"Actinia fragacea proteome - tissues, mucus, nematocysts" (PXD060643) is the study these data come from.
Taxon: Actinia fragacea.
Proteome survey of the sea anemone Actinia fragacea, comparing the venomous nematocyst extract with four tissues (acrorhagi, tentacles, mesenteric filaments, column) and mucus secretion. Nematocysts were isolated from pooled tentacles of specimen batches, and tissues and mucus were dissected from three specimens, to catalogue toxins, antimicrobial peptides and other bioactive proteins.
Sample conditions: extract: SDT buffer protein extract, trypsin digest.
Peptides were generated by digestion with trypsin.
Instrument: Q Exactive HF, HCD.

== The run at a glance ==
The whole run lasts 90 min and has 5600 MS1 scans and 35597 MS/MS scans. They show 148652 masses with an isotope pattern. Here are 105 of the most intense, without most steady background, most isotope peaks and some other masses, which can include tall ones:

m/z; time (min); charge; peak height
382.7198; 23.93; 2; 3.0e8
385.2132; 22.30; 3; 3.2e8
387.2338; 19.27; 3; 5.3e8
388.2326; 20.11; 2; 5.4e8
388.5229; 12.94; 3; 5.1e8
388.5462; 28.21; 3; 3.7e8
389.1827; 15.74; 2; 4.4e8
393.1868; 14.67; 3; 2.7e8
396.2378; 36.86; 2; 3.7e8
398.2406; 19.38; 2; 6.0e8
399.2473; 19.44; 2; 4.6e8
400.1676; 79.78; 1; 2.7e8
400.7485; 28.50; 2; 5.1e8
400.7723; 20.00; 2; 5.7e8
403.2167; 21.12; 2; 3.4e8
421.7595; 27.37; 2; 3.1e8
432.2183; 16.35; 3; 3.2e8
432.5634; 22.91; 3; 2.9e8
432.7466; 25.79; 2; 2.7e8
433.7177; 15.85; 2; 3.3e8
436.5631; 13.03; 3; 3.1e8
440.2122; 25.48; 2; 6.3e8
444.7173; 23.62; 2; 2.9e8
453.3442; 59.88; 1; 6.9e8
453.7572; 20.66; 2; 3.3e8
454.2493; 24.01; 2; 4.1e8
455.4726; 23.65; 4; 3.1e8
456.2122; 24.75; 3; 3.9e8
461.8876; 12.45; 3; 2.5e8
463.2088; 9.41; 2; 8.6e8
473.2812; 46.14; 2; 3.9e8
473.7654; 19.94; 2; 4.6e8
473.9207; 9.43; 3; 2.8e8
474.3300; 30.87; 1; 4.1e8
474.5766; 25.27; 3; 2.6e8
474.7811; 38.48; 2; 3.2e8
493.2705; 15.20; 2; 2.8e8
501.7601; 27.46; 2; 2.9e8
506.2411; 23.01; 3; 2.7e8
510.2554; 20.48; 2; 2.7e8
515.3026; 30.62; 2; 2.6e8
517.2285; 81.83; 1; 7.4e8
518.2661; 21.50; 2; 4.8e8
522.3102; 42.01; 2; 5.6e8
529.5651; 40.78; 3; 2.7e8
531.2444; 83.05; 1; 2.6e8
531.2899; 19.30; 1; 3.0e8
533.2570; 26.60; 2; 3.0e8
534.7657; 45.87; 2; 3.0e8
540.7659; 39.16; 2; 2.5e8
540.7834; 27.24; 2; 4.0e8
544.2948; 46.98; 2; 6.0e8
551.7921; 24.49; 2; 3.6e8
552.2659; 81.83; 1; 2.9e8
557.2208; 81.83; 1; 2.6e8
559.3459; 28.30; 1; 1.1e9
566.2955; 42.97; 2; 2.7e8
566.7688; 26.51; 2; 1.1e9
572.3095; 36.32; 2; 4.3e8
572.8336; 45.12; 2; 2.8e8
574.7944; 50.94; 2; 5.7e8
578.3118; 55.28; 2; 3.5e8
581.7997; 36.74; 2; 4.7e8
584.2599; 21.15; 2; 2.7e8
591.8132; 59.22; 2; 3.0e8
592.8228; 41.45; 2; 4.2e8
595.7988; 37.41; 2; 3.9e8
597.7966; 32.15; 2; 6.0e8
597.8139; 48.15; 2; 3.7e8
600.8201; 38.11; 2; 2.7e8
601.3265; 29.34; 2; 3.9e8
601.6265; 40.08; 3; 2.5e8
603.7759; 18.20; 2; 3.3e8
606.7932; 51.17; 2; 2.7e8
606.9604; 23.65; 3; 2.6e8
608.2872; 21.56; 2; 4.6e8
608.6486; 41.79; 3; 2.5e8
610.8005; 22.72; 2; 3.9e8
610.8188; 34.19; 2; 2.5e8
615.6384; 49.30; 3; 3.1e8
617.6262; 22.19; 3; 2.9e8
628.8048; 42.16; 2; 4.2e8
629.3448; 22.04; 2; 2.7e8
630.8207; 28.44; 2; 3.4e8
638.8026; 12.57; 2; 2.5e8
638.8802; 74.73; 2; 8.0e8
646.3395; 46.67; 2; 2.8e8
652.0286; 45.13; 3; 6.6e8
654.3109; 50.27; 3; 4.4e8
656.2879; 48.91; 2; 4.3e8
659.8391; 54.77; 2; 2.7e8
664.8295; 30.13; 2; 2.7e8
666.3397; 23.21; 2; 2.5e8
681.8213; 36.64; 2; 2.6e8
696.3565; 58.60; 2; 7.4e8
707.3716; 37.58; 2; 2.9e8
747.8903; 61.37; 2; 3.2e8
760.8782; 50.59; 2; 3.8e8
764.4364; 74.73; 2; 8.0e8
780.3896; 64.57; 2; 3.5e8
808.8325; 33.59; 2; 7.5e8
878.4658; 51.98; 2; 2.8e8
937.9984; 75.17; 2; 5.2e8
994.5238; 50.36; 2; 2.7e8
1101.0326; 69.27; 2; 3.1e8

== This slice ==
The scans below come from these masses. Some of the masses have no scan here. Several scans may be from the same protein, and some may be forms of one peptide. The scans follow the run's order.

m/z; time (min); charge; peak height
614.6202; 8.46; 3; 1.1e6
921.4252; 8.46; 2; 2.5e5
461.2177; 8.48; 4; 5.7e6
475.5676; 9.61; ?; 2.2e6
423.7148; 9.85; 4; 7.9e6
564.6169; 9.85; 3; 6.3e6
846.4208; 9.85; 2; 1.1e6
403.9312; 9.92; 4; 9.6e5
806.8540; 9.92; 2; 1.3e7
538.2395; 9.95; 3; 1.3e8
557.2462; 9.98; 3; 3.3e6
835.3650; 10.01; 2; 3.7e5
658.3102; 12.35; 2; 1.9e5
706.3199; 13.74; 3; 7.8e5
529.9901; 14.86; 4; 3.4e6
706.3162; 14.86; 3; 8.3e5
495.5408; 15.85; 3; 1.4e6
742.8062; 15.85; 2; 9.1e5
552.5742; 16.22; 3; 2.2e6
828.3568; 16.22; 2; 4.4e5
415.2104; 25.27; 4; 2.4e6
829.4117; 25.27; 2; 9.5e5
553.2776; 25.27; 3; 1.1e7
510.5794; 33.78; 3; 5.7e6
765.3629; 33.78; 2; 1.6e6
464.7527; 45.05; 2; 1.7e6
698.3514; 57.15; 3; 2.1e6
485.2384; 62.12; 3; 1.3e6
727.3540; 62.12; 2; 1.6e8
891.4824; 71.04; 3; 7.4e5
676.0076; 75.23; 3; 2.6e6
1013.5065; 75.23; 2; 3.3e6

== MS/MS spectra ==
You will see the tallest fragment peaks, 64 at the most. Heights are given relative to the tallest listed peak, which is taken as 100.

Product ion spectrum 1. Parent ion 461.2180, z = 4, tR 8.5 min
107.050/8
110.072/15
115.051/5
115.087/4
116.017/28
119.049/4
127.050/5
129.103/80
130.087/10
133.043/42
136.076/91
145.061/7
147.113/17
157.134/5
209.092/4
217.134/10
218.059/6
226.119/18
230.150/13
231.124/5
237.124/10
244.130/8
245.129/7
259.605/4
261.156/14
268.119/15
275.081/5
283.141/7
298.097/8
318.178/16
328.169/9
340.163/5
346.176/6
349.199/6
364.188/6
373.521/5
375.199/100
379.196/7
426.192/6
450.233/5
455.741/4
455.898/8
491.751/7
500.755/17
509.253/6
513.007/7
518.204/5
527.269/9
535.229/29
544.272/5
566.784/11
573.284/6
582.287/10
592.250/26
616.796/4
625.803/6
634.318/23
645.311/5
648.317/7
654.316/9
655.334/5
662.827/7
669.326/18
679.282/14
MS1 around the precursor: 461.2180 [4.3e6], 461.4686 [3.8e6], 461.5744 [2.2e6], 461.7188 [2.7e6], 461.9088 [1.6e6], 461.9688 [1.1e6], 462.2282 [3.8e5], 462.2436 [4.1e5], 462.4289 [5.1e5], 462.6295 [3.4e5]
Shortlist:
1. TKHC[Carbamidomethyl]KPFTYSGC[Carbamidomethyl]GGNK [very high]
Peak identities:
- y1, 147.113
- y2, 261.156
- y3, 318.178
- y4, 375.199
- y5, 535.229
- y5 2+, 268.119
- y6, 592.250
- y7, 679.282
- b2, 230.150
- b5, 655.334
- b5 2+, 328.169
- b7 2+, 450.233
- b8 2+, 500.755
- b9 2+, 582.287
- b10 2+, 625.803
- b11 2+, 654.316
- y1-H2O, 129.103
- y1-NH3, 130.087
- y2-NH3, 244.130
- y5-NH3, 518.204
- y5-NH3 2+, 259.605
- b3-H2O, 349.199
- b8-H2O 2+, 491.751
- b9-H2O 2+, 573.284
- b10-H2O 2+, 616.796
- b11-H2O 2+, 645.311
- int GG, 115.051
- int SG-H2O, 127.050
- int SG, 145.061
- int PF-CO, 217.134
- int GC[Carbamidomethyl], 218.059
- int PF, 245.129
- int GC[Carbamidomethyl]G, 275.081
- int HC[Carbamidomethyl], 298.097
- int PFT, 346.176
- int KHC[Carbamidomethyl], 426.192
- imm H, 110.072
- imm C(cam), 133.043
- imm Y, 136.076

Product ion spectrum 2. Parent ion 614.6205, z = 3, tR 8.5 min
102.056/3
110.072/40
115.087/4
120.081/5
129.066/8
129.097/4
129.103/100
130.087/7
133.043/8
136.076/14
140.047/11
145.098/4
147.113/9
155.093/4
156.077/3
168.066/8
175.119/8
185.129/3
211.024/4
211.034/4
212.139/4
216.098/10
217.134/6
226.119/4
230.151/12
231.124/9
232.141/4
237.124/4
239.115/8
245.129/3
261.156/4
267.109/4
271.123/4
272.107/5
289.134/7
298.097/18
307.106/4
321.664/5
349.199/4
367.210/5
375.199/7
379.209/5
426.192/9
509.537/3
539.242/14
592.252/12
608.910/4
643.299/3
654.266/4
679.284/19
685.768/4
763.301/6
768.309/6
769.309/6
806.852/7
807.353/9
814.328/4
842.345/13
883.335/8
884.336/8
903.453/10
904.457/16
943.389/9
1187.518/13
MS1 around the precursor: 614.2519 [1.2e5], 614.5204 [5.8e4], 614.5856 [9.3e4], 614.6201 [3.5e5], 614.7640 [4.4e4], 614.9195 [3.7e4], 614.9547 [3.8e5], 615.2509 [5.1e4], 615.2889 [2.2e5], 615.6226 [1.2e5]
The same neutral mass as scan 1, in a different charge state and at about the same time. Recurring here: that scan's b2, y1, y2, y4, y6 and y7.
Shortlist:
1. TKHC[Carbamidomethyl]KPFTYSGC[Carbamidomethyl]GGNK [very high]
Peak identities:
- y1, 147.113
- y2, 261.156
- y4, 375.199
- y6, 592.252
- y7, 679.284
- y8, 842.345
- y9, 943.389
- y11, 1187.518
- y14 2+, 806.852
- b2, 230.151
- b3, 367.210
- y1-H2O, 129.103
- y1-NH3, 130.087
- b2-H2O, 212.139
- b3-H2O, 349.199
- int KHC[Carbamidomethyl], 426.192
- imm H, 110.072
- imm F, 120.081
- imm C(cam), 133.043
- imm Y, 136.076
- y14 2+ M+1, 807.353

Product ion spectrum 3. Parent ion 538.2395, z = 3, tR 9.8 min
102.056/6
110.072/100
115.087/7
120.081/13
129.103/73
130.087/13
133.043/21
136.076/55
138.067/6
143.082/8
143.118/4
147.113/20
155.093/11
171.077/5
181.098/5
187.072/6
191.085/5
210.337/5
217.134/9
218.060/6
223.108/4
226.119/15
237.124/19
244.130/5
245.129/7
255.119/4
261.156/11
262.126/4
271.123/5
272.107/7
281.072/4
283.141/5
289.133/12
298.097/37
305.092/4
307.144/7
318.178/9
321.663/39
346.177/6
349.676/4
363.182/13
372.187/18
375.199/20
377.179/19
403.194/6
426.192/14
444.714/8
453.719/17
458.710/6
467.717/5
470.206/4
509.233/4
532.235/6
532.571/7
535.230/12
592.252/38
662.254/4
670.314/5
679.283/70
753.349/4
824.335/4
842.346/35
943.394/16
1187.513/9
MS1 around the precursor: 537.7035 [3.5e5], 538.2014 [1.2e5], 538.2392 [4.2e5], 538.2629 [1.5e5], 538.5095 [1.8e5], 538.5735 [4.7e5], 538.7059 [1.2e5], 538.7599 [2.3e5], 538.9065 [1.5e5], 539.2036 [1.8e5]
Against scan 2, this peptide measures about 229.14 Da lighter. The peaks in common include scan 2's y1, y2, y4, y6, y7, y8, y9 and y11.
Shortlist:
1. HC[Carbamidomethyl]KPFTYSGC[Carbamidomethyl]GGNK [very high]
Peak identities:
- y1, 147.113
- y2, 261.156
- y3, 318.178
- y4, 375.199
- y5, 535.230
- y6, 592.252
- y7, 679.283
- y8, 842.346
- y9, 943.394
- y11, 1187.513
- b2, 298.097
- b3, 426.192
- b4 2+, 262.126
- b5, 670.314
- b7 2+, 467.717
- y1-H2O, 129.103
- y1-NH3, 130.087
- y2-NH3, 244.130
- y7-NH3, 662.254
- y8-H2O, 824.335
- b6-H2O, 753.349
- b6-H2O 2+, 377.179
- b7-H2O 2+, 458.710
- p-H2O 3+, 532.235
- int PF-CO, 217.134
- int GC[Carbamidomethyl], 218.060
- int PF, 245.129
- int C[Carbamidomethyl]K, 289.133
- int SGC[Carbamidomethyl], 305.092
- int PFT, 346.177
- imm H, 110.072
- imm F, 120.081
- imm C(cam), 133.043
- imm Y, 136.076
- p-H2O 3+ M+1, 532.571

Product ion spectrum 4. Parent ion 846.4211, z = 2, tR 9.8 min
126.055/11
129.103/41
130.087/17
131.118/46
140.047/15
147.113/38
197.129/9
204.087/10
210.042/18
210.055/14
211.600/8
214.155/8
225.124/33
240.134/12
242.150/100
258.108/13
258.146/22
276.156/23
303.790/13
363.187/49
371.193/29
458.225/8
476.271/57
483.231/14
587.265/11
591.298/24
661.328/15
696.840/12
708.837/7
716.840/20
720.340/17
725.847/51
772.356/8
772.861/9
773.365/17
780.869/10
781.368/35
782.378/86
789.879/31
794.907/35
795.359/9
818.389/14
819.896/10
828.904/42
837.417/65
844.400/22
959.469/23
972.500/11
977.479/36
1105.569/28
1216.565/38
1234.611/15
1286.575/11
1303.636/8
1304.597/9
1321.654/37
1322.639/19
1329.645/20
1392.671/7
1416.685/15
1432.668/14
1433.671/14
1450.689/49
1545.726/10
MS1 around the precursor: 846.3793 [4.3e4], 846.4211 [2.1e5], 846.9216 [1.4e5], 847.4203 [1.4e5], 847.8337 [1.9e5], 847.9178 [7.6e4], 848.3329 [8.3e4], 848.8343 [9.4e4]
Shortlist:
1. LQESEKEKEDLSEK [very high]
Peak identities:
- y1, 147.113
- y2, 276.156
- y3, 363.187
- y4, 476.271
- y5, 591.298
- y6, 720.340
- y8, 977.479
- y9, 1105.569
- y10, 1234.611
- y11, 1321.654
- y11 2+, 661.328
- y12, 1450.689
- y12 2+, 725.847
- y13 2+, 789.879
- b2, 242.150
- b3, 371.193
- b4, 458.225
- b5, 587.265
- b7, 844.400
- b8, 972.500
- b10, 1216.565
- b11, 1329.645
- b12, 1416.685
- b12 2+, 708.837
- b13, 1545.726
- b13 2+, 773.365
- y1-H2O, 129.103
- y1-NH3, 130.087
- y2-H2O, 258.146
- y8-H2O, 959.469
- y11-H2O, 1303.636
- y12-H2O, 1432.668
- y12-NH3, 1433.671
- y12-H2O 2+, 716.840
- y13-H2O 2+, 780.869
- y13-NH3 2+, 781.368
- b2-NH3, 225.124
- a2, 214.155
- p-H2O 2+, 837.417
- int QE, 258.108

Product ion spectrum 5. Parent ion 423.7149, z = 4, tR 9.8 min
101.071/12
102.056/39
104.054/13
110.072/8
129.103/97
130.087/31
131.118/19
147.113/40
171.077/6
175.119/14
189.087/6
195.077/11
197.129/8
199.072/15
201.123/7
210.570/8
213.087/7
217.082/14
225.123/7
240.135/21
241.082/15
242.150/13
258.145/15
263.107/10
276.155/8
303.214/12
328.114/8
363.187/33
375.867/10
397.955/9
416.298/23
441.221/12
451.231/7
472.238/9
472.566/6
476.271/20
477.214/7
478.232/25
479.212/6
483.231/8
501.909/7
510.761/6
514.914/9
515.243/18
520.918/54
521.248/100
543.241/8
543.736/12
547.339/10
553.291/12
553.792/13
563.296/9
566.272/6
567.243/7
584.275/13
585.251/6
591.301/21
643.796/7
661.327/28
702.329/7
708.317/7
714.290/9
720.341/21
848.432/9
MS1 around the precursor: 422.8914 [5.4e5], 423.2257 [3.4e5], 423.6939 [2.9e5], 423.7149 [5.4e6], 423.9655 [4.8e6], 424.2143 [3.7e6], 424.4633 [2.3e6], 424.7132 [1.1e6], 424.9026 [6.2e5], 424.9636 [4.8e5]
The same neutral mass as scan 4, in a different charge state and at about the same time. Shared peaks include scan 4's b2, y1, y2, y3, y4, y5, y6 and y11 2+.
Shortlist:
1. LQESEKEKEDLSEK [very high]
Peak identities:
- y1, 147.113
- y2, 276.155
- y3, 363.187
- y4, 476.271
- y5, 591.301
- y6, 720.341
- y7, 848.432
- y9 2+, 553.291
- y11 2+, 661.327
- y11 3+, 441.221
- b2, 242.150
- y1-H2O, 129.103
- y1-NH3, 130.087
- y2-H2O, 258.145
- y6-H2O, 702.329
- b2-NH3, 225.123
- imm Q, 101.071
- imm E, 102.056
- y9 2+ M+1, 553.792

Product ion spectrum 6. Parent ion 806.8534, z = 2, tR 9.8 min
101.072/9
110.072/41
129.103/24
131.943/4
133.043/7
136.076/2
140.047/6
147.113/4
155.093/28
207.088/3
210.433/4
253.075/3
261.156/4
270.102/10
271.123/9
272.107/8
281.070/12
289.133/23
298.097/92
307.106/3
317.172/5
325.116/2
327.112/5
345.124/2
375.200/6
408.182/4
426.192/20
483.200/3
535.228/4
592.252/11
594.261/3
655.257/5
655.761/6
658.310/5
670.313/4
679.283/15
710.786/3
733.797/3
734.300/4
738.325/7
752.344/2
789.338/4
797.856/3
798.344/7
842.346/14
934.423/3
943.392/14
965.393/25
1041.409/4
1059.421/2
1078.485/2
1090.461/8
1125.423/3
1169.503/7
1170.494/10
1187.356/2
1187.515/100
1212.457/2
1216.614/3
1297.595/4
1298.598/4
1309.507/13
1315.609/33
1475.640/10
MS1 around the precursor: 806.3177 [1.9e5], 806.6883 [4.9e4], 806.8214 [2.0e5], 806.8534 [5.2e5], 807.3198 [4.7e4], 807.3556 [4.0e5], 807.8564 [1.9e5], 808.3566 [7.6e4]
The same neutral mass as scan 3, at another charge and at about the same time. Recurring here: that scan's y2, y4, y5, y6, y7, y8, y9 and y11.
Shortlist:
1. HC[Carbamidomethyl]KPFTYSGC[Carbamidomethyl]GGNK [very high]
Peak identities:
- y1, 147.113
- y2, 261.156
- y4, 375.200
- y5, 535.228
- y6, 592.252
- y7, 679.283
- y8, 842.346
- y9, 943.392
- y10, 1090.461
- y11, 1187.515
- y11 2+, 594.261
- y12, 1315.609
- y12 2+, 658.310
- y13, 1475.640
- y13 2+, 738.325
- b2, 298.097
- b3, 426.192
- b5, 670.313
- b7, 934.423
- b9, 1078.485
- b13 2+, 733.797
- y1-H2O, 129.103
- y11-H2O, 1169.503
- y11-NH3, 1170.494
- y12-H2O, 1297.595
- b3-H2O, 408.182
- a2, 270.102
- p-H2O 2+, 797.856
- p-NH3 2+, 798.344
- int C[Carbamidomethyl]K, 289.133
- imm H, 110.072
- imm C(cam), 133.043
- imm Y, 136.076
- b13 2+ M+1, 734.300
- y12-H2O M+1, 1298.598

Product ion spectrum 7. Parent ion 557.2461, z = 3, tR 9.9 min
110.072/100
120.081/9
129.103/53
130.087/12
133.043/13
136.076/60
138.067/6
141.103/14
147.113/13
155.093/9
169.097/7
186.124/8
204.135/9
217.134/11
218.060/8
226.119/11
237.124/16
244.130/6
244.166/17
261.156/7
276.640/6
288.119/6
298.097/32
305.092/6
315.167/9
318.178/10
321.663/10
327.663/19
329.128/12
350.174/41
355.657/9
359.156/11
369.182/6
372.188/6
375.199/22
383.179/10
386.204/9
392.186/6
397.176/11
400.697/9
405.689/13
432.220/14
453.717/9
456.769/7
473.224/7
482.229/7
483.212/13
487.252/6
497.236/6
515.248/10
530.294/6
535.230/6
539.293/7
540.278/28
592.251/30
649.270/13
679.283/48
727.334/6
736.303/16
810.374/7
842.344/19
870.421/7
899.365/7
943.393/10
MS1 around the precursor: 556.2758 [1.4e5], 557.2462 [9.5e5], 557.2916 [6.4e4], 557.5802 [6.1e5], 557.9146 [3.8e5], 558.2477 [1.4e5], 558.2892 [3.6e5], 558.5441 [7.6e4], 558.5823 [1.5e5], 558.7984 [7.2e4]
Compared with scan 3, this peptide measures about 57.02 Da heavier. The peaks in common include that scan's y2, y3, y4, y5, y6, y7, y8 and y9. Shifted by that mass: scan 3's b3 to 483.212, b5 to 727.334.
Shortlist:
1. HC[Carbamidomethyl]K[Carbamidomethyl]PFTYSGC[Carbamidomethyl]GGNK [high]
Peak identities:
- y1, 147.113
- y2, 261.156
- y3, 318.178
- y4, 375.199
- y5, 535.230
- y6, 592.251
- y7, 679.283
- y8, 842.344
- y9, 943.393
- b2, 298.097
- b3, 483.212
- b5, 727.334
- y1-H2O, 129.103
- y1-NH3, 130.087
- y2-NH3, 244.130
- y6-NH3 2+, 288.119
- b5-NH3 2+, 355.657
- b6-H2O, 810.374
- b6-H2O 2+, 405.689
- int GC[Carbamidomethyl], 218.060
- int SGC[Carbamidomethyl], 305.092
- imm H, 110.072
- imm F, 120.081
- imm C(cam), 133.043
- imm Y, 136.076

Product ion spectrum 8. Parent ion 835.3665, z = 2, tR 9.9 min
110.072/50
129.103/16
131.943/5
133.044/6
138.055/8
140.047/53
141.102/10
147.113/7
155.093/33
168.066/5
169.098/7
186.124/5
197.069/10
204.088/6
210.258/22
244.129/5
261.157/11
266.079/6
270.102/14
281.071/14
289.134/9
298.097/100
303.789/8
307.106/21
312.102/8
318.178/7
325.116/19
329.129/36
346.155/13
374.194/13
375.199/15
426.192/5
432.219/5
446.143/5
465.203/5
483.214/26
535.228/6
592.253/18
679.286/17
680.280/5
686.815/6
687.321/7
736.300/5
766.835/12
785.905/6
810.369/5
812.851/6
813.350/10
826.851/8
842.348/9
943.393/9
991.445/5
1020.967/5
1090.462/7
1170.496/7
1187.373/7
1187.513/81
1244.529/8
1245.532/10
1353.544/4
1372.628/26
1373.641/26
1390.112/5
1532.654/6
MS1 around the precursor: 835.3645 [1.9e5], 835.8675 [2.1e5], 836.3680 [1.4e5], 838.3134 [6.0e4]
The same neutral mass as scan 7, in a different charge state and at about the same time. The peaks in common include scan 7's y2, y3, y4, y5, y6, y7, y8 and y9.
Shortlist:
1. HC[Carbamidomethyl]K[Carbamidomethyl]PFTYSGC[Carbamidomethyl]GGNK [moderate]
Peak identities:
- y1, 147.113
- y2, 261.157
- y3, 318.178
- y4, 375.199
- y5, 535.228
- y6, 592.253
- y7, 679.286
- y8, 842.348
- y9, 943.393
- y10, 1090.462
- y11, 1187.513
- y12, 1372.628
- y12 2+, 686.815
- y13, 1532.654
- y13 2+, 766.835
- b2, 298.097
- b3, 483.214
- b7, 991.445
- y1-H2O, 129.103
- y2-NH3, 244.129
- y11-NH3, 1170.496
- b3-H2O, 465.203
- b6-H2O, 810.369
- a2, 270.102
- p-NH3 2+, 826.851
- int C[Carbamidomethyl]K[Carbamidomethyl], 346.155
- imm H, 110.072
- imm C(cam), 133.044
- y12 2+ M+1, 687.321
- y12 M+1, 1373.641

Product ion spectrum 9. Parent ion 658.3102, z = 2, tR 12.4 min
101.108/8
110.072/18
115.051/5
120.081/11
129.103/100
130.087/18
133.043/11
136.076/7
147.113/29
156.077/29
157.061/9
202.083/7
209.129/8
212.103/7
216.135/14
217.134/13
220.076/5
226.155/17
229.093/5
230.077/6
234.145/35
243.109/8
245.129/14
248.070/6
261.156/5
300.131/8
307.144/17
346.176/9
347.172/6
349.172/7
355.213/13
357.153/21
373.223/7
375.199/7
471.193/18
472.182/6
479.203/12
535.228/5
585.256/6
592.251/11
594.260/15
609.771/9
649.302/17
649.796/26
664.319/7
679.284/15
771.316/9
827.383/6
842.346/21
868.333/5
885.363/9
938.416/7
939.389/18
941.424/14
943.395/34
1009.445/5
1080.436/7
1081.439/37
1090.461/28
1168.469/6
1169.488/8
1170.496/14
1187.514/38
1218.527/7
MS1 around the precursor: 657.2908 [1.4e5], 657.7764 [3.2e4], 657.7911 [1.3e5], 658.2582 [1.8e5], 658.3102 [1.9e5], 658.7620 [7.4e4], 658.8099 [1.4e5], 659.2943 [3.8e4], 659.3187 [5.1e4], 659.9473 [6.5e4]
Against scan 6, this peptide measures about 297.09 Da lighter. The peaks in common include scan 6's y5, y6, y7, y8, y9, y10, y11 and y11 2+. Shifted by that mass, divided by the ion's charge: that scan's b5 to 373.223 (b3 here), b13 2+ to 585.256 (b11 2+ here).
Shortlist:
1. KPFTYSGC[Carbamidomethyl]GGNK [very high]
Peak identities:
- y1, 147.113
- y2, 261.156
- y4, 375.199
- y5, 535.228
- y6, 592.251
- y7, 679.284
- y8, 842.346
- y9, 943.395
- y10, 1090.461
- y11, 1187.514
- y11 2+, 594.260
- b2, 226.155
- b3, 373.223
- b8, 941.424
- b11 2+, 585.256
- y1-H2O, 129.103
- y1-NH3, 130.087
- y11-NH3, 1170.496
- b2-NH3, 209.129
- b3-H2O, 355.213
- a1, 101.108
- p-H2O 2+, 649.302
- p-NH3 2+, 649.796
- int GG, 115.051
- int PF-CO, 217.134
- int GGN, 229.093
- int PF, 245.129
- int PFT, 346.176
- imm F, 120.081
- imm C(cam), 133.043
- imm Y, 136.076

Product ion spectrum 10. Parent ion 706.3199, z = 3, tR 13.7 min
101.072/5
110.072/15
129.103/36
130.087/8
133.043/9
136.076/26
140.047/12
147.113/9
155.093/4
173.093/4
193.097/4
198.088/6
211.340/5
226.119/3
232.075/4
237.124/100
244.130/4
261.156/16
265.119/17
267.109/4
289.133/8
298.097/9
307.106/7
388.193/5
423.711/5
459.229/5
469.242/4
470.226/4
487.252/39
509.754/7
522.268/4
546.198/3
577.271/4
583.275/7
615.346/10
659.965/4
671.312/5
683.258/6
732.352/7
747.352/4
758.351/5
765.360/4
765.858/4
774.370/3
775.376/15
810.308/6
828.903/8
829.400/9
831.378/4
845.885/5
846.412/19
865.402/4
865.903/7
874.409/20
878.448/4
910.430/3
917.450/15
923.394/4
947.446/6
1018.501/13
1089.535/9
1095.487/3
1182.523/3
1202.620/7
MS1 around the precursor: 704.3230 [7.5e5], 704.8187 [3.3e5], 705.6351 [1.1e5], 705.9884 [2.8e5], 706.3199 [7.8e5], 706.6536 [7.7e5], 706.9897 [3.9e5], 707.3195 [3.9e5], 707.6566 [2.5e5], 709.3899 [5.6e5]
Shortlist:
1. HC[Carbamidomethyl]KPFTYSGC[Carbamidomethyl]GGNKNNFK as its M+1 isotope [high]
Peak identities:
- y1, 147.113
- y4, 522.268
- y8, 878.448
- y10, 1095.487
- y11, 1182.523
- y15 2+, 845.885
- b2, 298.097
- y1-H2O, 129.103
- y1-NH3, 130.087
- imm H, 110.072
- imm C(cam), 133.043
- imm Y, 136.076

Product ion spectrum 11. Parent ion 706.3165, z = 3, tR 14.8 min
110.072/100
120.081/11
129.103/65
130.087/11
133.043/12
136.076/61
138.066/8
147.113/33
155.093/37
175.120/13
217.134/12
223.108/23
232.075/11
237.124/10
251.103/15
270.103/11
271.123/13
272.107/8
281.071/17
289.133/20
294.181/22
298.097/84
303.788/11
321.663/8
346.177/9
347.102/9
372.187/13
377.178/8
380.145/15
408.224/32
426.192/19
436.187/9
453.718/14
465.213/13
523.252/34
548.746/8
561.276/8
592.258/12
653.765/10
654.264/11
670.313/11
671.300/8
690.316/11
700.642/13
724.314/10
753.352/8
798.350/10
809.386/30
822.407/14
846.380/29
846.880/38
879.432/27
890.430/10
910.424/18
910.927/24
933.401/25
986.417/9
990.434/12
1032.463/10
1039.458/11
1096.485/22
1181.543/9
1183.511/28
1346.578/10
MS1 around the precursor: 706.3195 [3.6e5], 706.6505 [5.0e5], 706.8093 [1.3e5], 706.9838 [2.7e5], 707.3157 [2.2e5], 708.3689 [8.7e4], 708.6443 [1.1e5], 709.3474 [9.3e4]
Compared with scan 7, this peptide measures about 447.21 Da heavier. Shared peaks include that scan's b2 and y1. Moved by the same mass: that scan's y4 to 822.407 (y7 here), y6 to 1039.458 (y9 here).
Shortlist:
1. HC[Carbamidomethyl]KPFTYSGC[Carbamidomethyl]GGNKN[Deamidated]NFK [high]
Peak identities:
- y1, 147.113
- y2, 294.181
- y3, 408.224
- y7, 822.407
- y8, 879.432
- y9, 1039.458
- y10, 1096.485
- y10 2+, 548.746
- y11, 1183.511
- y11 2+, 592.258
- y12, 1346.578
- y13 2+, 724.314
- y15 2+, 846.380
- y16 2+, 910.424
- y17 2+, 990.434
- b2, 298.097
- b3, 426.192
- b5, 670.313
- y1-H2O, 129.103
- y1-NH3, 130.087
- b6-H2O, 753.352
- b6-H2O 2+, 377.178
- a2, 270.103
- p-NH3 3+, 700.642
- int YS-CO, 223.108
- int YS, 251.103
- int C[Carbamidomethyl]K, 289.133
- int PFT, 346.177
- imm H, 110.072
- imm F, 120.081
- imm C(cam), 133.043
- imm Y, 136.076
- y15 2+ M+1, 846.880
- y16 2+ M+1, 910.927

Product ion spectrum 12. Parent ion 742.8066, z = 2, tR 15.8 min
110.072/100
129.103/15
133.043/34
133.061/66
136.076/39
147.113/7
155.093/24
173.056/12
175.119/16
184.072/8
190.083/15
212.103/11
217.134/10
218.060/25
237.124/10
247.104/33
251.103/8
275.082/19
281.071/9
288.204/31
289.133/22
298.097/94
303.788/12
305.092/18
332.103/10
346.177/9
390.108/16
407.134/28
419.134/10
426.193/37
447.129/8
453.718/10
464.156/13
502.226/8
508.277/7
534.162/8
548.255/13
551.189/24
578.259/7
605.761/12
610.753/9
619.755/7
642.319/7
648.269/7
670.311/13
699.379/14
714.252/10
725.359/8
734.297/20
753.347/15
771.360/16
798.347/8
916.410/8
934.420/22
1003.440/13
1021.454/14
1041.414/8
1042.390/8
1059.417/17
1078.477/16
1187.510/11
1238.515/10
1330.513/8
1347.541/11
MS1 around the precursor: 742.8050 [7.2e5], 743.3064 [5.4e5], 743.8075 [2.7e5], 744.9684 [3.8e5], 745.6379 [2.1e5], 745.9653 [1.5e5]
Relative to scan 6, the neutral mass is about 128.09 Da lighter. Recurring here: scan 6's b2, b3, b5, b7 and b9. Moved by the same mass: that scan's y2 to 133.061 (y1 here), y4 to 247.104 (y3 here), y5 to 407.134 (y4 here), y6 to 464.156 (y5 here), y7 to 551.189 (y6 here).
Shortlist:
1. HC[Carbamidomethyl]KPFTYSGC[Carbamidomethyl]GGN [very high]
Peak identities:
- y1, 133.061
- y2, 190.083
- y3, 247.104
- y4, 407.134
- y5, 464.156
- y6, 551.189
- y7, 714.252
- y10, 1059.417
- y11, 1187.510
- y12, 1347.541
- b2, 298.097
- b3, 426.193
- b5, 670.311
- b6, 771.360
- b7, 934.420
- b8, 1021.454
- b9, 1078.477
- b10, 1238.515
- b10 2+, 619.755
- b11 2+, 648.269
- y2-NH3, 173.056
- y4-NH3, 390.108
- y5-NH3, 447.129
- y6-NH3, 534.162
- y10-H2O, 1041.414
- y10-NH3, 1042.390
- y12-NH3, 1330.513
- b6-H2O, 753.347
- b7-H2O, 916.410
- b8-H2O, 1003.440
- b8-H2O 2+, 502.226
- b10-H2O 2+, 610.753
- a5, 642.319
- p-NH3 2+, 734.297
- int GC[Carbamidomethyl], 218.060
- int YS, 251.103
- int GC[Carbamidomethyl]G, 275.082
- int C[Carbamidomethyl]K, 289.133
- int SGC[Carbamidomethyl], 305.092
- int GC[Carbamidomethyl]GG, 332.103
- int PFT, 346.177
- imm H, 110.072
- imm C(cam), 133.043
- imm Y, 136.076

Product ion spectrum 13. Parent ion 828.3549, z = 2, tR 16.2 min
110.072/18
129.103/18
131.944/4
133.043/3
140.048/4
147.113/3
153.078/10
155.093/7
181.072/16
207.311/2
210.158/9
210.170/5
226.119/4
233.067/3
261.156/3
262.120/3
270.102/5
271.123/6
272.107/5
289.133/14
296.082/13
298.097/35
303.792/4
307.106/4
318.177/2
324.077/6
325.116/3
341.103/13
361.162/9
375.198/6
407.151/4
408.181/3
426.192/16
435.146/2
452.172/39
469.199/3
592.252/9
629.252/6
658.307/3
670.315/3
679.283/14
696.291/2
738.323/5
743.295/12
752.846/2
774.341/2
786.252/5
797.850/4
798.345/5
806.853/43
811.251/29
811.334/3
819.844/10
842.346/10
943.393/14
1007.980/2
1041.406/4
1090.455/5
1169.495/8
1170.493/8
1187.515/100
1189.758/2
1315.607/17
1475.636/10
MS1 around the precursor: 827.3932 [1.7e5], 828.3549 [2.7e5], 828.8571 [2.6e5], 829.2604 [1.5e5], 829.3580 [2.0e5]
Compared with scan 7, this peptide measures about 14.02 Da lighter. Shared peaks include that scan's y1, y2, y3, y4, y6, y7, y8 and y9. Moved by the same mass: that scan's b3 to 469.199.
Shortlist:
1. [Carbamyl]-HC[Carbamidomethyl]KPFTYSGC[Carbamidomethyl]GGNK [high]
Peak identities:
- y1, 147.113
- y2, 261.156
- y3, 318.177
- y4, 375.198
- y6, 592.252
- y7, 679.283
- y8, 842.346
- y9, 943.393
- y10, 1090.455
- y11, 1187.515
- y12, 1315.607
- y12 2+, 658.307
- y13, 1475.636
- y13 2+, 738.323
- b1, 181.072
- b2, 341.103
- b3, 469.199
- y1-H2O, 129.103
- y11-H2O, 1169.495
- y11-NH3, 1170.493
- b3-NH3, 452.172
- b5-NH3, 696.291
- a1, 153.078
- p-NH3 2+, 819.844
- int C[Carbamidomethyl]K, 289.133
- imm H, 110.072
- imm C(cam), 133.043

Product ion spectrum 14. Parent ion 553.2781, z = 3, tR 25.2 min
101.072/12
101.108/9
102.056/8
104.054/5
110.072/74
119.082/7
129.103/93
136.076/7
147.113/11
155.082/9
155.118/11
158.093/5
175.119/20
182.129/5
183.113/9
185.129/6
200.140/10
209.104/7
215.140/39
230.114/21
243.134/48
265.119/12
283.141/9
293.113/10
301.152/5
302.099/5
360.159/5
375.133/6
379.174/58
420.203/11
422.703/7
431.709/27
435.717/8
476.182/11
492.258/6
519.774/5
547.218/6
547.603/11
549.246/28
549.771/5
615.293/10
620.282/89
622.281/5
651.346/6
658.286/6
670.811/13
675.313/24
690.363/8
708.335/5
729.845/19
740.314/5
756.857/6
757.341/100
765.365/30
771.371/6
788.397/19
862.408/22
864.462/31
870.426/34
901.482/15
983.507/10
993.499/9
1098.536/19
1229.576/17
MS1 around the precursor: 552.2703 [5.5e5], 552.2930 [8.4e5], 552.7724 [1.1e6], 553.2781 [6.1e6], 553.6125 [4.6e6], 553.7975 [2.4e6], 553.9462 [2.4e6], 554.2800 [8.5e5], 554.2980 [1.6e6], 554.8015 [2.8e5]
Shortlist:
1. KATQMDIIHAENMR [very high]
Peak identities:
- y1, 175.119
- y3, 420.203
- y4, 549.246
- y5, 620.282
- y6, 757.341
- y6 2+, 379.174
- y7, 870.426
- y7 2+, 435.717
- y8, 983.507
- y8 2+, 492.258
- y9, 1098.536
- y9 2+, 549.771
- y10, 1229.576
- y10 2+, 615.293
- y12 2+, 729.845
- y13 2+, 765.365
- b2, 200.140
- b6, 675.313
- b7, 788.397
- b8, 901.482
- b9 2+, 519.774
- y1-NH3, 158.093
- y6-NH3, 740.314
- y11-NH3 2+, 670.811
- y13-NH3 2+, 756.857
- b2-H2O, 182.129
- b2-NH3, 183.113
- b6-NH3, 658.286
- b7-NH3, 771.371
- a1, 101.108
- p-NH3 3+, 547.603
- int HA, 209.104
- int TQ, 230.114
- int ATQ-H2O, 283.141
- int ATQ, 301.152
- int MDI, 360.159
- int QMD, 375.133
- int TQMD, 476.182
- imm Q, 101.072
- imm E, 102.056
- imm M, 104.054
- imm H, 110.072

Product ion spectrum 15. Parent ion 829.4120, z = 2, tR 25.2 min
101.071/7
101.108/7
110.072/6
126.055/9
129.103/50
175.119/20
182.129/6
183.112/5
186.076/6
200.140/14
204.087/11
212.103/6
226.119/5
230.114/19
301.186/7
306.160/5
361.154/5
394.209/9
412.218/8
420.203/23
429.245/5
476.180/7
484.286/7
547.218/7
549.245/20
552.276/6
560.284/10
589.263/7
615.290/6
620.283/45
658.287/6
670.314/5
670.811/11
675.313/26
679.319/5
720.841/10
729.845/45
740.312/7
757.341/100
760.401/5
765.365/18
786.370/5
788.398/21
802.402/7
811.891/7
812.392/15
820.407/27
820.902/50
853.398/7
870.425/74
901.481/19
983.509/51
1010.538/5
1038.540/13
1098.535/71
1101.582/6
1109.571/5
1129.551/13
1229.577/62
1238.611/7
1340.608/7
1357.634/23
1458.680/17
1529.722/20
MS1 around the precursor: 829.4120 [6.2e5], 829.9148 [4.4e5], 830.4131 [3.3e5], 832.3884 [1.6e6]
Same neutral mass as scan 14, in a different charge state and at about the same time. Recurring here: scan 14's y6, y7, y8, y9, y10, y10 2+, y12 2+ and y13 2+.
Shortlist:
1. KATQMDIIHAENMR [very high]
Peak identities:
- y1, 175.119
- y2, 306.160
- y3, 420.203
- y4, 549.245
- y5, 620.283
- y6, 757.341
- y7, 870.425
- y8, 983.509
- y9, 1098.535
- y10, 1229.577
- y10 2+, 615.290
- y11, 1357.634
- y11 2+, 679.319
- y12, 1458.680
- y12 2+, 729.845
- y13, 1529.722
- y13 2+, 765.365
- b2, 200.140
- b3, 301.186
- b4, 429.245
- b5, 560.284
- b6, 675.313
- b7, 788.398
- b8, 901.481
- b9, 1038.540
- b10, 1109.571
- b11, 1238.611
- y6-NH3, 740.312
- y7-NH3, 853.398
- y11-NH3, 1340.608
- y11-H2O 2+, 670.314
- y11-NH3 2+, 670.811
- y12-H2O 2+, 720.841
- b2-H2O, 182.129
- b2-NH3, 183.112
- b4-NH3, 412.218
- b6-NH3, 658.287
- a1, 101.108
- a7, 760.401
- p-H2O 2+, 820.407
- p-NH3 2+, 820.902
- int TQ-H2O, 212.103
- int TQ, 230.114
- int TQM, 361.154
- int TQMD, 476.180
- imm Q, 101.071
- imm H, 110.072

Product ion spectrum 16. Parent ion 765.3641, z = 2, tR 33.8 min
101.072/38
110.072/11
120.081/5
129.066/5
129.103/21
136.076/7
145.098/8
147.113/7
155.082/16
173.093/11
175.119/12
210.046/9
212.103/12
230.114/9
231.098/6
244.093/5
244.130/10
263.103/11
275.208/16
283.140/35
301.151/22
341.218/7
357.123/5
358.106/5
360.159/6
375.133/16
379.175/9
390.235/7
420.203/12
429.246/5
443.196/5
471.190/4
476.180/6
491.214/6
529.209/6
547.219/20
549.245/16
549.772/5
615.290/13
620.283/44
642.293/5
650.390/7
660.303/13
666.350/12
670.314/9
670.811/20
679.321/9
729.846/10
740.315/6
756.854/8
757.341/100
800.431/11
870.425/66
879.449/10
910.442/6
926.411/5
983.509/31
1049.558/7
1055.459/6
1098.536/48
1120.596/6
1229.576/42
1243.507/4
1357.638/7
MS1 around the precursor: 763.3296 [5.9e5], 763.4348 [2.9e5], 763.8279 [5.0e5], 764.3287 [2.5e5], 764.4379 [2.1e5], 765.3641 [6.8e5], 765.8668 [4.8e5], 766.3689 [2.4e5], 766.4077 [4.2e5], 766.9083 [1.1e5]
Relative to scan 15, this peptide measures about 128.10 Da lighter. Recurring here: scan 15's y7, y8, y9, y10, y10 2+, y11, y11 2+ and y12 2+. Shifted by that mass: that scan's b3 to 173.093 (b2 here), b4 to 301.151 (b3 here), b6 to 547.219 (b5 here), b7 to 660.303 (b6 here), b9 to 910.442 (b8 here).
Shortlist:
1. ATQMDIIHAENMR [very high]
Peak identities:
- y1, 175.119
- y3, 420.203
- y4, 549.245
- y5, 620.283
- y6, 757.341
- y6 2+, 379.175
- y7, 870.425
- y8, 983.509
- y9, 1098.536
- y9 2+, 549.772
- y10, 1229.576
- y10 2+, 615.290
- y11, 1357.638
- y11 2+, 679.321
- y12 2+, 729.846
- b2, 173.093
- b3, 301.151
- b5, 547.219
- b6, 660.303
- b8, 910.442
- y6-NH3, 740.315
- y11-H2O 2+, 670.314
- y11-NH3 2+, 670.811
- b2-H2O, 155.082
- b3-H2O, 283.140
- b5-H2O, 529.209
- b6-H2O, 642.293
- a2, 145.098
- p-NH3 2+, 756.854
- int TQ-H2O, 212.103
- int TQ, 230.114
- int EN, 244.093
- int MDI, 360.159
- int QMD, 375.133
- int TQMD, 476.180
- imm Q, 101.072
- imm H, 110.072

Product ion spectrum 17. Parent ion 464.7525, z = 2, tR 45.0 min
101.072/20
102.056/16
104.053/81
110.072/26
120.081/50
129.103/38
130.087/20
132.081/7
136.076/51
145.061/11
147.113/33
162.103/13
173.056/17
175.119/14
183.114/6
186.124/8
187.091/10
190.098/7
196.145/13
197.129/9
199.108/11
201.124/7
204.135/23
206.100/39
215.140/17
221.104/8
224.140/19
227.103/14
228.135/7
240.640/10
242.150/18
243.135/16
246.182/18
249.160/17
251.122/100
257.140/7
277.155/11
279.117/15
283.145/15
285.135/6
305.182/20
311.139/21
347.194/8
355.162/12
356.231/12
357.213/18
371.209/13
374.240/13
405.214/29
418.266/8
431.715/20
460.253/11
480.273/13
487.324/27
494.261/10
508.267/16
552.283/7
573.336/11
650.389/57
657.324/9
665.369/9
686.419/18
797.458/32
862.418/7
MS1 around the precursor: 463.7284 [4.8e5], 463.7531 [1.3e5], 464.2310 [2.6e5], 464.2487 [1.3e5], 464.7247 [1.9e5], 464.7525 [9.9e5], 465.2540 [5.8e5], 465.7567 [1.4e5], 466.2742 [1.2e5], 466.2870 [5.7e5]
Shortlist:
1. MFYLQVK [very high]
Peak identities:
- y1, 147.113
- y2, 246.182
- y3, 374.240
- y4, 487.324
- y5, 650.389
- y6, 797.458
- b2, 279.117
- y1-H2O, 129.103
- y1-NH3, 130.087
- y3-H2O, 356.231
- y3-NH3, 357.213
- a2, 251.122
- int QV, 228.135
- int LQ, 242.150
- int YL-CO, 249.160
- int YL, 277.155
- int FY-CO, 283.145
- int FY, 311.139
- int YLQ, 405.214
- int FYLQ, 552.283
- imm Q, 101.072
- imm M, 104.053
- imm F, 120.081
- imm Y, 136.076

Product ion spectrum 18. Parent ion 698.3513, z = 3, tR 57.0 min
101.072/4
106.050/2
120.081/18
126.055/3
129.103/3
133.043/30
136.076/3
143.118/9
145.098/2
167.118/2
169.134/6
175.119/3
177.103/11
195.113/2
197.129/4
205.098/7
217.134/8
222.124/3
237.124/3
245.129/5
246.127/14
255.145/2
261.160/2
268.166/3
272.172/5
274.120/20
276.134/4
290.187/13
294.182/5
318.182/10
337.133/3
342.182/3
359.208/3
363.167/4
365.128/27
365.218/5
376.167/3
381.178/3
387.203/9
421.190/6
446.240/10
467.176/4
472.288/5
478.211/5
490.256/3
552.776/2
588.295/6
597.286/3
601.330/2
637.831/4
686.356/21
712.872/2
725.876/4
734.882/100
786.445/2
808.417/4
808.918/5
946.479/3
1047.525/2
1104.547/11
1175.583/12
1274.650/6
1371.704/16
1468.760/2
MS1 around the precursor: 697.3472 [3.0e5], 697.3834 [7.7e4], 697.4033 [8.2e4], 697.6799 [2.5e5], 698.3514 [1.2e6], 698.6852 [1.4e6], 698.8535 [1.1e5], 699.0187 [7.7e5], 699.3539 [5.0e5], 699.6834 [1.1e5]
Shortlist:
1. GFC[Carbamidomethyl]LFPPVAGTC[Carbamidomethyl]K[Carbamidomethyl]ESLPR [high]
Peak identities:
- y1, 175.119
- y2, 272.172
- y4, 472.288
- y5, 601.330
- y6, 786.445
- y7, 946.479
- y8, 1047.525
- y9, 1104.547
- y9 2+, 552.776
- y10, 1175.583
- y10 2+, 588.295
- y11, 1274.650
- y11 2+, 637.831
- y12, 1371.704
- y12 2+, 686.356
- y13, 1468.760
- y13 2+, 734.882
- y14 2+, 808.417
- b2, 205.098
- b3, 365.128
- b4, 478.211
- y2-NH3, 255.145
- y13-H2O 2+, 725.876
- a2, 177.103
- a3, 337.133
- int PP-CO, 167.118
- int PV-CO, 169.134
- int PP, 195.113
- int PV, 197.129
- int FP-CO, 217.134
- int FP, 245.129
- int C[Carbamidomethyl]L-CO, 246.127
- int LF, 261.160
- int PVA, 268.166
- int C[Carbamidomethyl]L, 274.120
- int PPV, 294.182
- int FPP, 342.182
- int PPVA, 365.218
- int FC[Carbamidomethyl]L, 421.190
- imm F, 120.081
- imm C(cam), 133.043
- y14 2+ M+1, 808.918

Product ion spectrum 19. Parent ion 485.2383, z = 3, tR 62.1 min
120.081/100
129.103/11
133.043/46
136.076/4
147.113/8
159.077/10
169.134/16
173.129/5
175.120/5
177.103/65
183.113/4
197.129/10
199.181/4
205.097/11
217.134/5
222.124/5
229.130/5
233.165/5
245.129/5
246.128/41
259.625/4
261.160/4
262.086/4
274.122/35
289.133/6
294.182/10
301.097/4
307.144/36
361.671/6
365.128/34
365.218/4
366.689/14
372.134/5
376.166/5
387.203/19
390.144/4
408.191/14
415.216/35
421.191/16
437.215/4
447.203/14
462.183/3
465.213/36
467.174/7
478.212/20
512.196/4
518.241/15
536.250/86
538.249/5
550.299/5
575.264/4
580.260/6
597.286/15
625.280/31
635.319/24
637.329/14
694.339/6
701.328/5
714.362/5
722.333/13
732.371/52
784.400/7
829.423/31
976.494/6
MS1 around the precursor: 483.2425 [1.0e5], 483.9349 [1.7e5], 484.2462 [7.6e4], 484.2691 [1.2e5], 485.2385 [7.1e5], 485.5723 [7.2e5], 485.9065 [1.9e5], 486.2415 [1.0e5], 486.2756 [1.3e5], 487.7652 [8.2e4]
Relative to scan 18, this peptide measures about 639.34 Da lighter. Recurring here: that scan's b2, b3 and b4. Moved by the same mass: scan 18's y7 to 307.144 (y2 here), y8 to 408.191 (y3 here), y9 to 465.213 (y4 here), y10 to 536.250 (y5 here), y11 to 635.319 (y6 here).
Shortlist:
1. GFC[Carbamidomethyl]LFPPVAGTC[Carbamidomethyl]K [very high]
Peak identities:
- y1, 147.113
- y2, 307.144
- y3, 408.191
- y4, 465.213
- y5, 536.250
- y6, 635.319
- y7, 732.371
- y7 2+, 366.689
- y8, 829.423
- y8 2+, 415.216
- y9, 976.494
- b2, 205.097
- b3, 365.128
- b4, 478.212
- b5, 625.280
- b6, 722.333
- y1-H2O, 129.103
- y2-H2O, 289.133
- y4-H2O, 447.203
- y5-H2O, 518.241
- y5-H2O 2+, 259.625
- y7-H2O, 714.362
- a2, 177.103
- a5, 597.286
- a6, 694.339
- int GT, 159.077
- int PV-CO, 169.134
- int PV, 197.129
- int FP-CO, 217.134
- int LF-CO, 233.165
- int FP, 245.129
- int C[Carbamidomethyl]L-CO, 246.128
- int LF, 261.160
- int TC[Carbamidomethyl], 262.086
- int C[Carbamidomethyl]L, 274.122
- int PPV, 294.182
- int PPVA, 365.218
- int AGTC[Carbamidomethyl], 390.144
- int FC[Carbamidomethyl]L, 421.191
- imm F, 120.081
- imm C(cam), 133.043
Apparently also in the isolation window: DAFSLFDR, charge 2, m/z 485.74; its peaks: y1 175.120, y3 437.215, y4 550.299, y5 637.329, y6 784.400

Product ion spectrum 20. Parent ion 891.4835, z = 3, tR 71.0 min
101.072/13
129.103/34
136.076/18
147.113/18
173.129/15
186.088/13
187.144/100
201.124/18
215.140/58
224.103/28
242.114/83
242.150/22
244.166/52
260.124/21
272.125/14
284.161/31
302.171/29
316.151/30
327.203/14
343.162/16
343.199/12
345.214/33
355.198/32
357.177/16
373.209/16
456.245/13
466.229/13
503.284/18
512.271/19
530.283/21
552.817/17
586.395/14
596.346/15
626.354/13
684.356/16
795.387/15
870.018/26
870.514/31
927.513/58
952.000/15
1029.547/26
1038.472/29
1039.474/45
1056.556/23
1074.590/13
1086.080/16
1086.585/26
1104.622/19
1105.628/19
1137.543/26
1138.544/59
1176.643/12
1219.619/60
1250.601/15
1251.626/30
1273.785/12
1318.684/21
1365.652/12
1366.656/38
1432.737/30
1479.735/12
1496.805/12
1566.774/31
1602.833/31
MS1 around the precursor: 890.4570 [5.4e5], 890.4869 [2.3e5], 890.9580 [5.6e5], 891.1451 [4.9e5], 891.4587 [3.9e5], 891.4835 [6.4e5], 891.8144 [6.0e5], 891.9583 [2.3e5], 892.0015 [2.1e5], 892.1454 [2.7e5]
Shortlist:
1. GTTLQLGVDALGLNVYEPEDKLTPK as its M+1 isotope [very high]
Peak identities:
- y1, 147.113
- y2, 244.166
- y3, 345.214
- y5, 586.395
- y8, 927.513
- y9, 1056.556
- y10, 1219.619
- y11, 1318.684
- y12, 1432.737
- y14, 1602.833
- y19 2+, 1029.547
- y20 2+, 1086.080
- b3, 260.124
- b4, 373.209
- y1-H2O, 129.103
- y3-H2O, 327.203
- b3-H2O, 242.114
- b4-H2O, 355.198
- b6-H2O, 596.346
- int ALG, 242.150
- int GVD, 272.125
- int GVDA, 343.162
- int TLQ, 343.199
- int DALG, 357.177
- int PEDKLT, 684.356
- imm Q, 101.072
- imm Y, 136.076
- y20 2+ M+1, 1086.585

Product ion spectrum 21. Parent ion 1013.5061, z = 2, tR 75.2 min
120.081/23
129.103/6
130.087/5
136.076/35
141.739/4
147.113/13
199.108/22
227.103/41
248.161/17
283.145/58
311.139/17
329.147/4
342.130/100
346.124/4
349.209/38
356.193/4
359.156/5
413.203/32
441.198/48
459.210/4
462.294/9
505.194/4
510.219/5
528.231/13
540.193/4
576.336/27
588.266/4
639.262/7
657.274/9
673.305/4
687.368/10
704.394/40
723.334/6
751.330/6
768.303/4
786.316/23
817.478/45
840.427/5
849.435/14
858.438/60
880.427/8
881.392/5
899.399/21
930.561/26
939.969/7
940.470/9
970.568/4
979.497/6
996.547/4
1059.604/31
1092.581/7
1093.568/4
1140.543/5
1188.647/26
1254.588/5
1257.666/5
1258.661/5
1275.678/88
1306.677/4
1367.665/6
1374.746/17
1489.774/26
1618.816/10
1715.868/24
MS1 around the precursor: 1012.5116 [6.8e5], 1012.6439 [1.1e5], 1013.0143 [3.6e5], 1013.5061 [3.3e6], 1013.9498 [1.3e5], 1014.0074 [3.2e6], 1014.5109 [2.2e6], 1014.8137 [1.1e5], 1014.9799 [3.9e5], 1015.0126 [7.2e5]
Shortlist:
1. FYPEDVSEELIQNITTK [very high]
Peak identities:
- y1, 147.113
- y2, 248.161
- y3, 349.209
- y4, 462.294
- y5, 576.336
- y6, 704.394
- y7, 817.478
- y8, 930.561
- y9, 1059.604
- y10, 1188.647
- y11, 1275.678
- y12, 1374.746
- y13, 1489.774
- y14, 1618.816
- y15, 1715.868
- y15 2+, 858.438
- y16 2+, 939.969
- b2, 311.139
- b6, 751.330
- y1-H2O, 129.103
- y1-NH3, 130.087
- y6-NH3, 687.368
- y11-H2O, 1257.666
- y11-NH3, 1258.661
- y15-H2O 2+, 849.435
- a2, 283.145
- a6, 723.334
- int PE-CO, 199.108
- int PE, 227.103
- int PED, 342.130
- int SEE, 346.124
- int IQN, 356.193
- int PEDV, 441.198
- int SEEL, 459.210
- int YPED, 505.194
- int PEDVS, 528.231
- int PEDVSE, 657.274
- imm F, 120.081
- imm Y, 136.076
- y16 2+ M+1, 940.470

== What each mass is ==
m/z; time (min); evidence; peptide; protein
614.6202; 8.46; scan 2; TKHC[Carbamidomethyl]KPFTYSGC[Carbamidomethyl]GGNK; KappaPI-actitoxin-Avd3e-like (A0A6P8HTQ4)
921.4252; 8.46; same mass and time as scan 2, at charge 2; TKHC[Carbamidomethyl]KPFTYSGC[Carbamidomethyl]GGNK; KappaPI-actitoxin-Avd3e-like (A0A6P8HTQ4)
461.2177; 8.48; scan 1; TKHC[Carbamidomethyl]KPFTYSGC[Carbamidomethyl]GGNK; KappaPI-actitoxin-Avd3e-like (A0A6P8HTQ4)
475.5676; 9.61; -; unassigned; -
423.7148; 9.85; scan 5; LQESEKEKEDLSEK; Radixin-like (A0A6P8IQI0)
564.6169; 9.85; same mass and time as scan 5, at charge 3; LQESEKEKEDLSEK; Radixin-like (A0A6P8IQI0)
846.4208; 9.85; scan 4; LQESEKEKEDLSEK; Radixin-like (A0A6P8IQI0)
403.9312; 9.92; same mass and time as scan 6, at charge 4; HC[Carbamidomethyl]KPFTYSGC[Carbamidomethyl]GGNK; KappaPI-actitoxin-Avd3e-like (A0A6P8HTQ4)
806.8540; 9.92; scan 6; HC[Carbamidomethyl]KPFTYSGC[Carbamidomethyl]GGNK; KappaPI-actitoxin-Avd3e-like (A0A6P8HTQ4)
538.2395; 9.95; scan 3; HC[Carbamidomethyl]KPFTYSGC[Carbamidomethyl]GGNK; KappaPI-actitoxin-Avd3e-like (A0A6P8HTQ4)
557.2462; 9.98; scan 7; HC[Carbamidomethyl]K[Carbamidomethyl]PFTYSGC[Carbamidomethyl]GGNK; KappaPI-actitoxin-Avd3e-like (A0A6P8HTQ4)
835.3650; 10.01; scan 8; HC[Carbamidomethyl]K[Carbamidomethyl]PFTYSGC[Carbamidomethyl]GGNK (uncertain); KappaPI-actitoxin-Avd3e-like (A0A6P8HTQ4), if the peptide is right
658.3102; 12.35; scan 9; KPFTYSGC[Carbamidomethyl]GGNK; KappaPI-actitoxin-Avd3e-like (A0A6P8HTQ4)
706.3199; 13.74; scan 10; HC[Carbamidomethyl]KPFTYSGC[Carbamidomethyl]GGNKNNFK as its M+1 isotope; KappaPI-actitoxin-Avd3e-like (A0A6P8HTQ4)
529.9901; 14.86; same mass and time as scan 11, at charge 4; HC[Carbamidomethyl]KPFTYSGC[Carbamidomethyl]GGNKN[Deamidated]NFK; KappaPI-actitoxin-Avd3e-like (A0A6P8HTQ4)
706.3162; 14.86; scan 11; HC[Carbamidomethyl]KPFTYSGC[Carbamidomethyl]GGNKN[Deamidated]NFK; KappaPI-actitoxin-Avd3e-like (A0A6P8HTQ4)
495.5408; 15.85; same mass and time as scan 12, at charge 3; HC[Carbamidomethyl]KPFTYSGC[Carbamidomethyl]GGN; KappaPI-actitoxin-Avd3e-like (A0A6P8HTQ4)
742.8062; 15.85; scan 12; HC[Carbamidomethyl]KPFTYSGC[Carbamidomethyl]GGN; KappaPI-actitoxin-Avd3e-like (A0A6P8HTQ4)
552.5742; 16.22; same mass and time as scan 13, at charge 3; [Carbamyl]-HC[Carbamidomethyl]KPFTYSGC[Carbamidomethyl]GGNK; KappaPI-actitoxin-Avd3e-like (A0A6P8HTQ4)
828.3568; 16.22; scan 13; [Carbamyl]-HC[Carbamidomethyl]KPFTYSGC[Carbamidomethyl]GGNK; KappaPI-actitoxin-Avd3e-like (A0A6P8HTQ4)
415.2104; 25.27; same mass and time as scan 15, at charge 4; KATQMDIIHAENMR; Radixin-like (A0A6P8IQI0)
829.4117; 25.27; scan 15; KATQMDIIHAENMR; Radixin-like (A0A6P8IQI0)
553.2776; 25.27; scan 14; KATQMDIIHAENMR; Radixin-like (A0A6P8IQI0)
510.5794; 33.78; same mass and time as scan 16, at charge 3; ATQMDIIHAENMR; Radixin-like (A0A6P8IQI0)
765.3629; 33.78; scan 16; ATQMDIIHAENMR; Radixin-like (A0A6P8IQI0)
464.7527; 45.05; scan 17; MFYLQVK; Radixin-like (A0A6P8IQI0)
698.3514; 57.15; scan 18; GFC[Carbamidomethyl]LFPPVAGTC[Carbamidomethyl]K[Carbamidomethyl]ESLPR; KappaPI-actitoxin-Avd3e-like (A0A6P8HTQ4)
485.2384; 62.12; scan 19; GFC[Carbamidomethyl]LFPPVAGTC[Carbamidomethyl]K; KappaPI-actitoxin-Avd3e-like (A0A6P8HTQ4)
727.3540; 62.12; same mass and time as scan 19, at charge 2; GFC[Carbamidomethyl]LFPPVAGTC[Carbamidomethyl]K; KappaPI-actitoxin-Avd3e-like (A0A6P8HTQ4)
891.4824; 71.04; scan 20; GTTLQLGVDALGLNVYEPEDKLTPK as its M+1 isotope; a variant or close relative of Radixin-like (A0A6P8IQI0)
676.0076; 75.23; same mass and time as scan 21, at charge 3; FYPEDVSEELIQNITTK; a variant or close relative of Radixin-like (A0A6P8IQI0)
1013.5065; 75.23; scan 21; FYPEDVSEELIQNITTK; a variant or close relative of Radixin-like (A0A6P8IQI0)

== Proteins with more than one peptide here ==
- Scans 1, 2, 3, 6, 7, 9, 10, 11, 12, 13, 18 and 19: 7 peptides of KappaPI-actitoxin-Avd3e-like (LOC116295041, A0A6P8HTQ4, Actinia tenebrosa). These scans cover residues 79-96 and 103-122 of its 136 residues. Scan 8 may belong here too.
- Scans 4, 5, 14, 15, 16, 17, 20 and 21: 6 peptides of Radixin-like (LOC116303168, A0A6P8IQI0, Actinia tenebrosa) or of its close relatives.